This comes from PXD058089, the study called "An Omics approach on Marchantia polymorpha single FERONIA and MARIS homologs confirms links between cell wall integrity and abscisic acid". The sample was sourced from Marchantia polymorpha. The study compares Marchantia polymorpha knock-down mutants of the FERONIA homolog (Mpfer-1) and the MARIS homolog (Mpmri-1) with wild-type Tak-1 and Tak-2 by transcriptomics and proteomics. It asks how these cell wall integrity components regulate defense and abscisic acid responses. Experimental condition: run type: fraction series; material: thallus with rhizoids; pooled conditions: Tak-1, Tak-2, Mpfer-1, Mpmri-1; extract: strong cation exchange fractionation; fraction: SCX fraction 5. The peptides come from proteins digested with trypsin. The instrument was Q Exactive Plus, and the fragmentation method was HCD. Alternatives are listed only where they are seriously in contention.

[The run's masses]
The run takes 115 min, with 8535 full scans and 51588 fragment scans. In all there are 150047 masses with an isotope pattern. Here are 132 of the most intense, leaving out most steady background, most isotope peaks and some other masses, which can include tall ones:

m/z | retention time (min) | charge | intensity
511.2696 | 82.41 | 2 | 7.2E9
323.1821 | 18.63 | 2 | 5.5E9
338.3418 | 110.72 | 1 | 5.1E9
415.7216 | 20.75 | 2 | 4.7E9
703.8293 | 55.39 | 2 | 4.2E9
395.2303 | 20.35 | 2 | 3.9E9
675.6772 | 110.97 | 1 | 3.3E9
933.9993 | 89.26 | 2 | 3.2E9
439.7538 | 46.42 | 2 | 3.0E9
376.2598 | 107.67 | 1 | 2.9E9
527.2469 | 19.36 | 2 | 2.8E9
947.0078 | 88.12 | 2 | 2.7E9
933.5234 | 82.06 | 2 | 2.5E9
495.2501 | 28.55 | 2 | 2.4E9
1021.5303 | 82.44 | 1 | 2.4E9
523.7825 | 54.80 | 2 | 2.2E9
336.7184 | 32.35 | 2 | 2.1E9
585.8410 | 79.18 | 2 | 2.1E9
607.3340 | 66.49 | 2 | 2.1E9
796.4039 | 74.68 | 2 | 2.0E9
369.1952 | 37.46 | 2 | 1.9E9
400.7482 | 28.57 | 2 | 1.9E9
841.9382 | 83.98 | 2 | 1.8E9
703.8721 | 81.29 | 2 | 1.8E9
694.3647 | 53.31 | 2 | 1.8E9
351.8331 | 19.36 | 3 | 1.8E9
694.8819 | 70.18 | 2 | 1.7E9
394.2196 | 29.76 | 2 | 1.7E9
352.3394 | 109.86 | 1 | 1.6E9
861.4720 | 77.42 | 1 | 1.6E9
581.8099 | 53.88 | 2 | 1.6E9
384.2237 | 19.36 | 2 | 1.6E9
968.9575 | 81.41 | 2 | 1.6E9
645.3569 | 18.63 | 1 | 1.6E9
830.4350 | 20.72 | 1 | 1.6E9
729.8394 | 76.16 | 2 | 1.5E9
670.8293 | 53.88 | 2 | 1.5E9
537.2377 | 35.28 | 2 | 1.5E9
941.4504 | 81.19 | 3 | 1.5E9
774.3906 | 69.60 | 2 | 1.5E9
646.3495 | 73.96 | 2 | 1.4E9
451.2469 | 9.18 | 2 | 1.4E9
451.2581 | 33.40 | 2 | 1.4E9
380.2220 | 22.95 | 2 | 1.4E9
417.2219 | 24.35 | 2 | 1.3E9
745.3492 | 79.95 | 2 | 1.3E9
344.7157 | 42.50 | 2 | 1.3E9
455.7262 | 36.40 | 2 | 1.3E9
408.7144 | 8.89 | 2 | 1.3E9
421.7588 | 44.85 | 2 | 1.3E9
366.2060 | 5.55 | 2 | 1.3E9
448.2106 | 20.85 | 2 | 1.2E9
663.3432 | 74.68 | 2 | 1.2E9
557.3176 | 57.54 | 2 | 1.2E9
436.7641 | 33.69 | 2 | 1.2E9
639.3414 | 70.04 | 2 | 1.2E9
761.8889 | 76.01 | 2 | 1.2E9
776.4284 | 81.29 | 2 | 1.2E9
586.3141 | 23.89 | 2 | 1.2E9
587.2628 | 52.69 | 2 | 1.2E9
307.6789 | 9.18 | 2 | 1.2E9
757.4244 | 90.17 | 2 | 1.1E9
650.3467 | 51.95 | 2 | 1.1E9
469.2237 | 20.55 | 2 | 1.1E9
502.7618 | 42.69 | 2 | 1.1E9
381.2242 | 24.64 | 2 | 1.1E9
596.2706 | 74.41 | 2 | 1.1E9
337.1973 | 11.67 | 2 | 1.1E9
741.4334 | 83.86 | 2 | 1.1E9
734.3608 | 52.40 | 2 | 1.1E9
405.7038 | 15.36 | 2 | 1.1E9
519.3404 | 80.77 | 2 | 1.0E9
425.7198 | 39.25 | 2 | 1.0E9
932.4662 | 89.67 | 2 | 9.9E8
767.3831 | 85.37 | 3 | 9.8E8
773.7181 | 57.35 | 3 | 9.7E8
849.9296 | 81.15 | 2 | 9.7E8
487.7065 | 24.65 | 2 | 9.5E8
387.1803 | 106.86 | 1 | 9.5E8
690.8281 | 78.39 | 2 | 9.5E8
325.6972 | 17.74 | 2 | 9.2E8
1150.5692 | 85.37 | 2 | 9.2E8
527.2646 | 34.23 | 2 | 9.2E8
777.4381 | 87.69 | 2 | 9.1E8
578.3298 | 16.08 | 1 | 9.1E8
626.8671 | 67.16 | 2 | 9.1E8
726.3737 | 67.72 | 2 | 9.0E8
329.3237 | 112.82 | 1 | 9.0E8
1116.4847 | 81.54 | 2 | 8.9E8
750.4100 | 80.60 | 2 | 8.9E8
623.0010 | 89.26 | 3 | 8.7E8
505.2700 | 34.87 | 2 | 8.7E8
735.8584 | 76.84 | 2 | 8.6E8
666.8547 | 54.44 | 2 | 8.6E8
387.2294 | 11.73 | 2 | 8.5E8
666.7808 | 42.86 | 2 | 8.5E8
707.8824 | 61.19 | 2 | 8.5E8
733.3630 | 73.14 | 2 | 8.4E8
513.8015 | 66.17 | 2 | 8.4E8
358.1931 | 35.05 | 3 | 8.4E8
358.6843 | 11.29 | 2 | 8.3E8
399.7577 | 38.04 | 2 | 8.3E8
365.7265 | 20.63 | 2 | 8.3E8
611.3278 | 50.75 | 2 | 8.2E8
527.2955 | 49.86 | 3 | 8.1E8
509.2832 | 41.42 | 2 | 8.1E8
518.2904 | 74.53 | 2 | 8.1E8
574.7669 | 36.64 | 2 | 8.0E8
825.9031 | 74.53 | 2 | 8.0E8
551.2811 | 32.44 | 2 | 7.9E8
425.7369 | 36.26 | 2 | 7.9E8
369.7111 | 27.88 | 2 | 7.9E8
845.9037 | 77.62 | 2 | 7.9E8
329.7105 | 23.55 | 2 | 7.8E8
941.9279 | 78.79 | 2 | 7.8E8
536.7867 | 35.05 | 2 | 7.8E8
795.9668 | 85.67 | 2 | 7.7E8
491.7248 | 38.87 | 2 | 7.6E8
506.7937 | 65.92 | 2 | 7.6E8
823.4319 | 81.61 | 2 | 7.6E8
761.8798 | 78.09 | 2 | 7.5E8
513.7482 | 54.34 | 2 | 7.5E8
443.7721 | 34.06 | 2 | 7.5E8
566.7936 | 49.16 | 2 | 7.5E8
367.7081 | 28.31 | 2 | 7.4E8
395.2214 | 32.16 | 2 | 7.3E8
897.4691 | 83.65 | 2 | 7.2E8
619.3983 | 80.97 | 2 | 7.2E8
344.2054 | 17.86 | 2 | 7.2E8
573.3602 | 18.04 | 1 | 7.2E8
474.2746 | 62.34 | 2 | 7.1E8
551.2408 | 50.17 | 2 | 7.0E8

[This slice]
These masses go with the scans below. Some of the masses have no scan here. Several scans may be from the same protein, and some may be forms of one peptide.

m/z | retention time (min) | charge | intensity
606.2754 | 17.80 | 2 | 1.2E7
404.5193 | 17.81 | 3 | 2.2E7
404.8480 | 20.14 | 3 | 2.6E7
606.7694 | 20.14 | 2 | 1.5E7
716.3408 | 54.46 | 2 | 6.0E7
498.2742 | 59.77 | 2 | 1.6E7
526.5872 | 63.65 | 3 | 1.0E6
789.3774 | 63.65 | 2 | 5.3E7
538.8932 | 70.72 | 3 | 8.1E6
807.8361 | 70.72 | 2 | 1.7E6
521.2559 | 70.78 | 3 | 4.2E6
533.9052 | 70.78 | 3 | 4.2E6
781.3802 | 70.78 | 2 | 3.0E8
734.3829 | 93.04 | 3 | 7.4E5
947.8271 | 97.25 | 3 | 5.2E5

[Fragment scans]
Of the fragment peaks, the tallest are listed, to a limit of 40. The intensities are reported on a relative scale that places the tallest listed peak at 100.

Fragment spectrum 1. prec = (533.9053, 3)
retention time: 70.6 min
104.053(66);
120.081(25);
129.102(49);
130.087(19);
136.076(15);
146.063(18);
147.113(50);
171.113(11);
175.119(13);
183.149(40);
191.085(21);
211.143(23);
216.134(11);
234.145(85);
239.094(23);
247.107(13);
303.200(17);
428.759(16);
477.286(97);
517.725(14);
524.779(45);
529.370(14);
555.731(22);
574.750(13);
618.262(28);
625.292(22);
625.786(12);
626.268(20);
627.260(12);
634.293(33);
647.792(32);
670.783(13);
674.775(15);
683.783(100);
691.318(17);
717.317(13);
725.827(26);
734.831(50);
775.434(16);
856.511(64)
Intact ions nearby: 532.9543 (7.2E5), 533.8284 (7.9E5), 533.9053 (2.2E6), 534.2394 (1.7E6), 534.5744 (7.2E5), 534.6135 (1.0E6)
Putative peptide: MSNPSEVNQLLDSK, carrying a calcium ion in place of two protons (+37.947 Da) at an undetermined site, probability 0.40
From: Glycine cleavage system H protein (AXG93_1356s1060, A0A176WRY6), if the peptide is right
Assigned peaks:
m/z 104.053: imm M
m/z 129.102: y1-H2O
m/z 130.087: y1-NH3
m/z 147.113: y1
m/z 191.085: a2
m/z 216.134: y2-H2O
m/z 234.145: y2
m/z 625.292: y11-H2O++
m/z 625.786: y11-NH3++
m/z 634.293: y11++
m/z 691.318: y12++
m/z 725.827: y13-H2O++
m/z 734.831: y13++

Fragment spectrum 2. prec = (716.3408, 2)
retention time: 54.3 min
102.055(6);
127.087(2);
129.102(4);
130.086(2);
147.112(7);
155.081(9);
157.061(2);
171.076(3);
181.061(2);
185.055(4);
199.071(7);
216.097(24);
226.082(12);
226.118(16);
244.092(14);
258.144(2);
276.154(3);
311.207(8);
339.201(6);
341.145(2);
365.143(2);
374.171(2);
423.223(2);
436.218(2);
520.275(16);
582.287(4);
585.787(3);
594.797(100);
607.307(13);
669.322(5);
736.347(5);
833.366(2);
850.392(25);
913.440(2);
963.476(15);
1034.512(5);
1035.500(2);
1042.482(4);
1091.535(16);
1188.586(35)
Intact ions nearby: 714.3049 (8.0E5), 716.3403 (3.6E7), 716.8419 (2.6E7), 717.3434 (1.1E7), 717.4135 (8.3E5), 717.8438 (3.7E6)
Putative peptide: NEPGAINESPFEK, probability 0.99
From: Glycine cleavage system H protein (AXG93_1356s1060, A0A176WRY6)
Assigned peaks:
m/z 102.055: imm E
m/z 127.087: int. PG-CO
m/z 129.102: y1-H2O
m/z 130.086: y1-NH3
m/z 147.112: y1
m/z 155.081: int. PG
m/z 216.097: a2
m/z 226.082: b2-H2O
m/z 226.118: int. PGA
m/z 244.092: b2
m/z 258.144: y2-H2O
m/z 276.154: y2
m/z 339.201: int. PGAI
m/z 341.145: b3
m/z 374.171: int. PFE
m/z 423.223: y3
m/z 520.275: y4
m/z 582.287: b6
m/z 585.787: y11-H2O++
m/z 594.797: y11++
m/z 607.307: y5
m/z 736.347: y6
m/z 833.366: y7-NH3
m/z 850.392: y7
m/z 963.476: y8
m/z 1034.512: y9
m/z 1091.535: y10
m/z 1188.586: y11

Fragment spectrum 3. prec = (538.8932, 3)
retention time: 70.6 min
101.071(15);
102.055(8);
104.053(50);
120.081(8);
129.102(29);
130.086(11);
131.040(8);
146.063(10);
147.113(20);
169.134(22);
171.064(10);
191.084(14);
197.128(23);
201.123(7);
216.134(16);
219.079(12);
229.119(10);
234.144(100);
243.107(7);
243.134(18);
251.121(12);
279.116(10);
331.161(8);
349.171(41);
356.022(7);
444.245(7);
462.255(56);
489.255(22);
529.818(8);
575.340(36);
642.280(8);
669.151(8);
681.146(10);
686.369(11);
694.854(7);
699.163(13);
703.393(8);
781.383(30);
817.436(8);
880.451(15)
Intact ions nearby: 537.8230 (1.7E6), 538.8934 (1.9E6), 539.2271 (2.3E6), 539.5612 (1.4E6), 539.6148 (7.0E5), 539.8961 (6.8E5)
Putative peptide: MSNPSEVNQLLDSK and an iron(III) ion in place of three protons (+52.911 Da), position not fixed by the fragments, probability 0.90
From: Glycine cleavage system H protein (AXG93_1356s1060, A0A176WRY6)
Assigned peaks:
m/z 101.071: imm Q
m/z 104.053: imm M
m/z 129.102: y1-H2O
m/z 130.086: y1-NH3
m/z 147.113: y1
m/z 191.084: a2
m/z 201.123: int. LD-CO
m/z 216.134: y2-H2O
m/z 219.079: b2
m/z 229.119: int. LD
m/z 234.144: y2
m/z 243.107: int. NQ
m/z 331.161: y3-H2O
m/z 349.171: y3
m/z 444.245: y4-H2O
m/z 462.255: y4
m/z 575.340: y5
m/z 681.146: b6-H2O
m/z 686.369: y6-NH3
m/z 699.163: b6
m/z 703.393: y6
m/z 817.436: y7

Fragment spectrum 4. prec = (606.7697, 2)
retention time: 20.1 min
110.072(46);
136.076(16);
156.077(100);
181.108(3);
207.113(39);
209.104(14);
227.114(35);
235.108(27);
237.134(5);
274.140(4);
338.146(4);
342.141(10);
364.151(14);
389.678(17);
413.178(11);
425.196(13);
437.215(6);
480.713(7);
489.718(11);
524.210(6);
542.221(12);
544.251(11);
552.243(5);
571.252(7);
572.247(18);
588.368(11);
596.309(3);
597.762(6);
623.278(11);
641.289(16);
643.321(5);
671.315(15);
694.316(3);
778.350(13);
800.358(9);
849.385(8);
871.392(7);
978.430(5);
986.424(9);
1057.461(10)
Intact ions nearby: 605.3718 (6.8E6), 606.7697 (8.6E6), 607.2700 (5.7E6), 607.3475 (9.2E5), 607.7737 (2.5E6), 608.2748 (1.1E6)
Putative peptide: AYEAHVEAN[Deamidated]AH, probability 0.99
From: Glycine cleavage system H protein (AXG93_1356s1060, A0A176WRY6)
Assigned peaks:
m/z 110.072: imm H
m/z 136.076: imm Y
m/z 156.077: y1
m/z 207.113: a2
m/z 209.104: y2-H2O
m/z 227.114: y2
m/z 235.108: b2
m/z 237.134: int. HV
m/z 338.146: int. EAH
m/z 342.141: y3
m/z 364.151: b3
m/z 389.678: y7++
m/z 413.178: y4
m/z 425.196: y8++
m/z 437.215: int. EAHV
m/z 480.713: y9-H2O++
m/z 489.718: y9++
m/z 524.210: y5-H2O
m/z 542.221: y5
m/z 544.251: a5
m/z 571.252: y10++
m/z 572.247: b5
m/z 597.762: prec-H2O++
m/z 623.278: y6-H2O
m/z 641.289: y6
m/z 643.321: a6
m/z 671.315: b6
m/z 778.350: y7
m/z 800.358: b7
m/z 849.385: y8
m/z 871.392: b8
m/z 978.430: y9
m/z 986.424: b9
m/z 1057.461: b10

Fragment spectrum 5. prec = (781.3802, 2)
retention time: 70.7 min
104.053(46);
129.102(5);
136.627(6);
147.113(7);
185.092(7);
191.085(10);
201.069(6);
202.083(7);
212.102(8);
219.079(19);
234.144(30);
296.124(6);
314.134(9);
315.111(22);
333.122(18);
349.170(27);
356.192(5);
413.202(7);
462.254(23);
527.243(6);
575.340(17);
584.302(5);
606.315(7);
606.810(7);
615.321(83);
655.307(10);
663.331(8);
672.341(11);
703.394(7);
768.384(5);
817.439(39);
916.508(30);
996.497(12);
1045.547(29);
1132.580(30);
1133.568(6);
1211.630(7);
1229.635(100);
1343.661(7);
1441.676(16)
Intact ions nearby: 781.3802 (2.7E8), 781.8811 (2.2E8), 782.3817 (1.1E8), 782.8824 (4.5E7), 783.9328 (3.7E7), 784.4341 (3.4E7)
Compared with scan 3, this peptide measures about 52.91 Da lighter. The peaks in common include scan 3's b2, y1, y2, y3, y4, y5, y6 and y7.
Putative peptide: MSNPSEVNQLLDSK, probability 0.99
From: Glycine cleavage system H protein (AXG93_1356s1060, A0A176WRY6)
Assigned peaks:
m/z 104.053: imm M
m/z 129.102: y1-H2O
m/z 147.113: y1
m/z 185.092: int. PS
m/z 191.085: a2
m/z 201.069: b2-H2O
m/z 202.083: int. SN
m/z 212.102: int. NP
m/z 219.079: b2
m/z 234.144: y2
m/z 296.124: int. PSE-H2O
m/z 314.134: int. PSE
m/z 315.111: b3-H2O
m/z 333.122: b3
m/z 349.170: y3
m/z 356.192: int. NQL
m/z 413.202: int. PSEV
m/z 462.254: y4
m/z 527.243: int. PSEVN
m/z 575.340: y5
m/z 606.315: y11-H2O++
m/z 606.810: y11-NH3++
m/z 615.321: y11++
m/z 655.307: int. PSEVNQ
m/z 663.331: y12-H2O++
m/z 672.341: y12++
m/z 703.394: y6
m/z 817.439: y7
m/z 916.508: y8
m/z 1045.547: y9
m/z 1132.580: y10
m/z 1211.630: y11-H2O
m/z 1229.635: y11

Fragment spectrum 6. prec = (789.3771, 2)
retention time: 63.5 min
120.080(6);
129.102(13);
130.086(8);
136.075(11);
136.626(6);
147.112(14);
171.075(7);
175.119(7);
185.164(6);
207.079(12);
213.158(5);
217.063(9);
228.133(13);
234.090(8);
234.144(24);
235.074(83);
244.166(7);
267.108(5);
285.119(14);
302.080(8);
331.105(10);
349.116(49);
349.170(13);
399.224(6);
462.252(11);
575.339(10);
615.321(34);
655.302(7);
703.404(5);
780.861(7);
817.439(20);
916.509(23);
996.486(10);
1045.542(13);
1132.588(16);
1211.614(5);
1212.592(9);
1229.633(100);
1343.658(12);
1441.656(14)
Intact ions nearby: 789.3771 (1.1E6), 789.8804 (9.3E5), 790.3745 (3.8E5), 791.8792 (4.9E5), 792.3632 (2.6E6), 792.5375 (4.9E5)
Compared with scan 5, the neutral mass is about 15.99 Da heavier. The peaks in common include that scan's y4, y5, y7, y8, y9, y10, y11 and y11++. Shifted by that mass: scan 5's b2 to 235.074, b3 to 349.116.
Putative peptide: M[Oxidation]SNPSEVNQLLDSK, probability 0.99
From: Glycine cleavage system H protein (AXG93_1356s1060, A0A176WRY6)
Assigned peaks:
m/z 129.102: y1-H2O
m/z 130.086: y1-NH3
m/z 147.112: y1
m/z 171.075: b2-CH4SO
m/z 207.079: a2
m/z 217.063: b2-H2O
m/z 234.144: y2
m/z 235.074: b2
m/z 285.119: b3-CH4SO
m/z 331.105: b3-H2O
m/z 349.116: b3
m/z 349.170: y3
m/z 462.252: y4
m/z 575.339: y5
m/z 615.321: y11++
m/z 655.302: int. PSEVNQ
m/z 780.861: prec-NH3++
m/z 817.439: y7
m/z 916.509: y8
m/z 1045.542: y9
m/z 1132.588: y10
m/z 1211.614: y11-H2O
m/z 1229.633: y11

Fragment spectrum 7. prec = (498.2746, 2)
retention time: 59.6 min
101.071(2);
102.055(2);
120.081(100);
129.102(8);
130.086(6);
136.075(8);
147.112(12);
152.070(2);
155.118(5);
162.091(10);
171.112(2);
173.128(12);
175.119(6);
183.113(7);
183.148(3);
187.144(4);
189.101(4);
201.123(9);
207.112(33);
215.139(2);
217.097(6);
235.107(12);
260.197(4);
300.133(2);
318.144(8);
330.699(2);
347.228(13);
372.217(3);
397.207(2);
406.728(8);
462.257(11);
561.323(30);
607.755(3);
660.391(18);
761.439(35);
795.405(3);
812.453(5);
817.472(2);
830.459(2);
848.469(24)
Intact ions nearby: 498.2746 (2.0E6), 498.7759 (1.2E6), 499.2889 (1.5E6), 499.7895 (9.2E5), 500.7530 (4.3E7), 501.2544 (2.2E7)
Putative peptide: FSTVVDSLK, probability 0.99
From: Glycine cleavage system H protein (AXG93_1356s1060, A0A176WRY6)
Assigned peaks:
m/z 120.081: imm F
m/z 129.102: y1-H2O
m/z 130.086: y1-NH3
m/z 147.112: y1
m/z 173.128: int. TV-CO
m/z 183.113: int. TV-H2O
m/z 201.123: int. TV
m/z 207.112: a2
m/z 217.097: b2-H2O
m/z 235.107: b2
m/z 260.197: y2
m/z 318.144: b3-H2O
m/z 330.699: y6++
m/z 347.228: y3
m/z 372.217: y7-H2O++
m/z 462.257: y4
m/z 561.323: y5
m/z 660.391: y6
m/z 761.439: y7
m/z 830.459: y8-H2O
m/z 848.469: y8

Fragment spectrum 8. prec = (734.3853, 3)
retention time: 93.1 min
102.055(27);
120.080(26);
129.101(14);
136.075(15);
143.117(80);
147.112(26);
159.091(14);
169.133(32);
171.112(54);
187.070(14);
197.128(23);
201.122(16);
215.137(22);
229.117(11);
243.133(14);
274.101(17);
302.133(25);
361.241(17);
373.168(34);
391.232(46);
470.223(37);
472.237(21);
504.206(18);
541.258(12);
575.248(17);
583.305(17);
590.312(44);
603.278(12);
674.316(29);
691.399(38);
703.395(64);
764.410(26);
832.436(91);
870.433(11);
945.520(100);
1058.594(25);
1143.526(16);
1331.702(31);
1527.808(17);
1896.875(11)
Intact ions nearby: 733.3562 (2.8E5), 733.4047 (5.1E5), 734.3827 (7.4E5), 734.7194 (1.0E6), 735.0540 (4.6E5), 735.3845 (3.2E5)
Putative peptide: AVSDVMAPVSGEILEINDTLK, probability 0.99
From: Glycine cleavage system H protein (AXG93_1356s1060, A0A176WRY6)
Assigned peaks:
m/z 102.055: imm E
m/z 129.101: y1-H2O
m/z 143.117: a2
m/z 147.112: y1
m/z 169.133: int. PV-CO
m/z 171.112: b2
m/z 187.070: int. GE
m/z 197.128: int. PV
m/z 215.137: int. TL
m/z 243.133: int. EI
m/z 274.101: int. SGE
m/z 302.133: int. VSD
m/z 361.241: y3
m/z 373.168: b4
m/z 470.223: int. PVSGE
m/z 472.237: b5
m/z 583.305: int. PVSGEI
m/z 590.312: y5
m/z 603.278: b6
m/z 674.316: b7
m/z 703.395: y6
m/z 764.410: y14++
m/z 832.436: y7
m/z 870.433: b9
m/z 945.520: y8
m/z 1058.594: y9
m/z 1143.526: b12
m/z 1331.702: y12
m/z 1527.808: y14

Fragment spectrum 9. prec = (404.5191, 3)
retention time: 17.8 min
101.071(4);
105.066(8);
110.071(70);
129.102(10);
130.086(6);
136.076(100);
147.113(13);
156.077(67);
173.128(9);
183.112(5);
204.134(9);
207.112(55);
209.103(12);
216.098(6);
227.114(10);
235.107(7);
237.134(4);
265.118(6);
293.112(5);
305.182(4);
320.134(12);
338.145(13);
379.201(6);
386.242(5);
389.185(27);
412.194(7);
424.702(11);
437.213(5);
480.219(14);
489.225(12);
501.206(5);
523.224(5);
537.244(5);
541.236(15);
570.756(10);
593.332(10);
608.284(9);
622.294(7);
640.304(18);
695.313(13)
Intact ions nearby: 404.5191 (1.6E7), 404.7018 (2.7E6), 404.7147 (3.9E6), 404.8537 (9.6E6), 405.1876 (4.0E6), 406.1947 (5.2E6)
Compared with scan 4, the neutral mass is about 0.99 Da lighter. Shared peaks include scan 4's b2, y1 and y2. Moved by the same mass, divided by the ion's charge: scan 4's y4 to 412.194, y5 to 541.236, y6 to 640.304, y7++ to 389.185, y8++ to 424.702.
Putative peptide: AYEAHVEANAH, probability 0.99
From: Glycine cleavage system H protein (AXG93_1356s1060, A0A176WRY6)
Assigned peaks:
m/z 110.071: imm H
m/z 136.076: imm Y
m/z 156.077: y1
m/z 207.112: a2
m/z 209.103: y2-H2O
m/z 227.114: y2
m/z 235.107: b2
m/z 237.134: int. HV
m/z 265.118: int. YE-CO
m/z 293.112: int. YE
m/z 320.134: int. EAH-H2O
m/z 338.145: int. EAH
m/z 389.185: y7++
m/z 412.194: y4
m/z 424.702: y8++
m/z 437.213: int. EAHV
m/z 480.219: y9-H2O++
m/z 489.225: y9++
m/z 501.206: int. YEAH
m/z 523.224: y5-H2O
m/z 541.236: y5
m/z 570.756: y10++
m/z 622.294: y6-H2O
m/z 640.304: y6

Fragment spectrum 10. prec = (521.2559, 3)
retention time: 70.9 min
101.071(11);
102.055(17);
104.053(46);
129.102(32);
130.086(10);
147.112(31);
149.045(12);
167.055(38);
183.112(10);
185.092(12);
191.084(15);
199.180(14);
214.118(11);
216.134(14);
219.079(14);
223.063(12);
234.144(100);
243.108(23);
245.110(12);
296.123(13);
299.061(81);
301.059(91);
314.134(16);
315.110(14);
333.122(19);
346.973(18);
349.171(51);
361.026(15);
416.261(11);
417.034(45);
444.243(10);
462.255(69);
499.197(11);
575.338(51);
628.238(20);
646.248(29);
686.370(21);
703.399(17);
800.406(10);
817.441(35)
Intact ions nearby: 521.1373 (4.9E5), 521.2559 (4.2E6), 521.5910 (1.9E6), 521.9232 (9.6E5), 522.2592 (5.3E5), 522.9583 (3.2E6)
Same neutral mass as scan 5, at another charge and at about the same time. The peaks in common include that scan's b3, y1, y2, y3, y4, y5, y6 and y7.
Putative peptide: MSNPSEVNQLLDSK, probability 0.99
From: Glycine cleavage system H protein (AXG93_1356s1060, A0A176WRY6)
Assigned peaks:
m/z 101.071: imm Q
m/z 102.055: imm E
m/z 104.053: imm M
m/z 129.102: y1-H2O
m/z 130.086: y1-NH3
m/z 147.112: y1
m/z 185.092: int. PS
m/z 191.084: a2
m/z 214.118: int. VN
m/z 216.134: y2-H2O
m/z 219.079: b2
m/z 234.144: y2
m/z 243.108: int. NQ
m/z 296.123: int. PSE-H2O
m/z 314.134: int. PSE
m/z 315.110: b3-H2O
m/z 333.122: b3
m/z 349.171: y3
m/z 444.243: y4-H2O
m/z 462.255: y4
m/z 499.197: b5-H2O
m/z 575.338: y5
m/z 628.238: b6-H2O
m/z 646.248: b6
m/z 686.370: y6-NH3
m/z 703.399: y6
m/z 800.406: y7-NH3
m/z 817.441: y7

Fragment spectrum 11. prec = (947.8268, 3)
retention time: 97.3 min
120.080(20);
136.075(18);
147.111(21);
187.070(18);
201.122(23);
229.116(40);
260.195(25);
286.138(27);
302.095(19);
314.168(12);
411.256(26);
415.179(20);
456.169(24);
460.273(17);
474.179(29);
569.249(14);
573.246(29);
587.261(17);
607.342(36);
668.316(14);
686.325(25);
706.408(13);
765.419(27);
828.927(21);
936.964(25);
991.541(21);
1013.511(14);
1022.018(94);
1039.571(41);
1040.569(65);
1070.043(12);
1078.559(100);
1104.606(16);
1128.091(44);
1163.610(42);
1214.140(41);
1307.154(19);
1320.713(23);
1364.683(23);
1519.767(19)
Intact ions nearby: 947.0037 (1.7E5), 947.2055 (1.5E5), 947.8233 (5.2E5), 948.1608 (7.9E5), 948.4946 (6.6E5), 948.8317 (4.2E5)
Putative peptide: IDGETAVIGITDHAQSELGDIVFAEIK, probability 0.99
From: Glycine cleavage system H protein (AXG93_1356s1060, A0A176WRY6)
Assigned peaks:
m/z 120.080: imm F
m/z 147.111: y1
m/z 187.070: int. GE
m/z 201.122: a2
m/z 229.116: b2
m/z 260.195: y2
m/z 286.138: b3
m/z 302.095: int. DGE
m/z 314.168: int. AEI
m/z 415.179: b4
m/z 460.273: y4
m/z 569.249: b6-H2O
m/z 587.261: b6
m/z 607.342: y5
m/z 668.316: b7-H2O
m/z 686.325: b7
m/z 706.408: y6
m/z 828.927: y15++
m/z 936.964: y17++
m/z 991.541: y9
m/z 1013.511: y19-NH3++
m/z 1022.018: y19++
m/z 1070.043: y20-NH3++
m/z 1078.559: y20++
m/z 1128.091: y21++
m/z 1163.610: y22++
m/z 1214.140: y23++
m/z 1307.154: y25++
m/z 1364.683: y26++

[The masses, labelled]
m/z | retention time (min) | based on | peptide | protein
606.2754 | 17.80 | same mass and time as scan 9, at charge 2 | AYEAHVEANAH | Glycine cleavage system H protein (A0A176WRY6)
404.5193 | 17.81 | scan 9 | AYEAHVEANAH | Glycine cleavage system H protein (A0A176WRY6)
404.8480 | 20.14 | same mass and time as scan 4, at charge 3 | AYEAHVEAN[Deamidated]AH | Glycine cleavage system H protein (A0A176WRY6)
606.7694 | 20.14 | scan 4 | AYEAHVEAN[Deamidated]AH | Glycine cleavage system H protein (A0A176WRY6)
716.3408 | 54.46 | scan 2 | NEPGAINESPFEK | Glycine cleavage system H protein (A0A176WRY6)
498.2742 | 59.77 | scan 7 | FSTVVDSLK | Glycine cleavage system H protein (A0A176WRY6)
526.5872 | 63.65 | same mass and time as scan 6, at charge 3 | M[Oxidation]SNPSEVNQLLDSK | Glycine cleavage system H protein (A0A176WRY6)
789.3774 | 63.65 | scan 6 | M[Oxidation]SNPSEVNQLLDSK | Glycine cleavage system H protein (A0A176WRY6)
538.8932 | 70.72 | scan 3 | MSNPSEVNQLLDSK with an iron(III) ion in place of three protons (+52.911 Da) (unlocalised) | Glycine cleavage system H protein (A0A176WRY6)
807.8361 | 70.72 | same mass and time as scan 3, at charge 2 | MSNPSEVNQLLDSK and an iron(III) ion in place of three protons (+52.911 Da), position not fixed by the fragments | Glycine cleavage system H protein (A0A176WRY6)
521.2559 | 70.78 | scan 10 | MSNPSEVNQLLDSK | Glycine cleavage system H protein (A0A176WRY6)
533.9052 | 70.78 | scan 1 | MSNPSEVNQLLDSK + a calcium ion in place of two protons (+37.947 Da) (site open) (only a guess) | Glycine cleavage system H protein (A0A176WRY6), if the peptide is right
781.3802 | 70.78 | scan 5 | MSNPSEVNQLLDSK | Glycine cleavage system H protein (A0A176WRY6)
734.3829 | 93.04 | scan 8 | AVSDVMAPVSGEILEINDTLK | Glycine cleavage system H protein (A0A176WRY6)
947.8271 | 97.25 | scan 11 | IDGETAVIGITDHAQSELGDIVFAEIK | Glycine cleavage system H protein (A0A176WRY6)

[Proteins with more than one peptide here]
- Scans 2, 3, 4, 5, 6, 7, 8, 9, 10 and 11: 6 peptides of Glycine cleavage system H protein (AXG93_1356s1060, A0A176WRY6). These scans cover residues 35-43, 53-79, 100-133 and 141-165 of its 165 residues. Scan 1 may belong here too.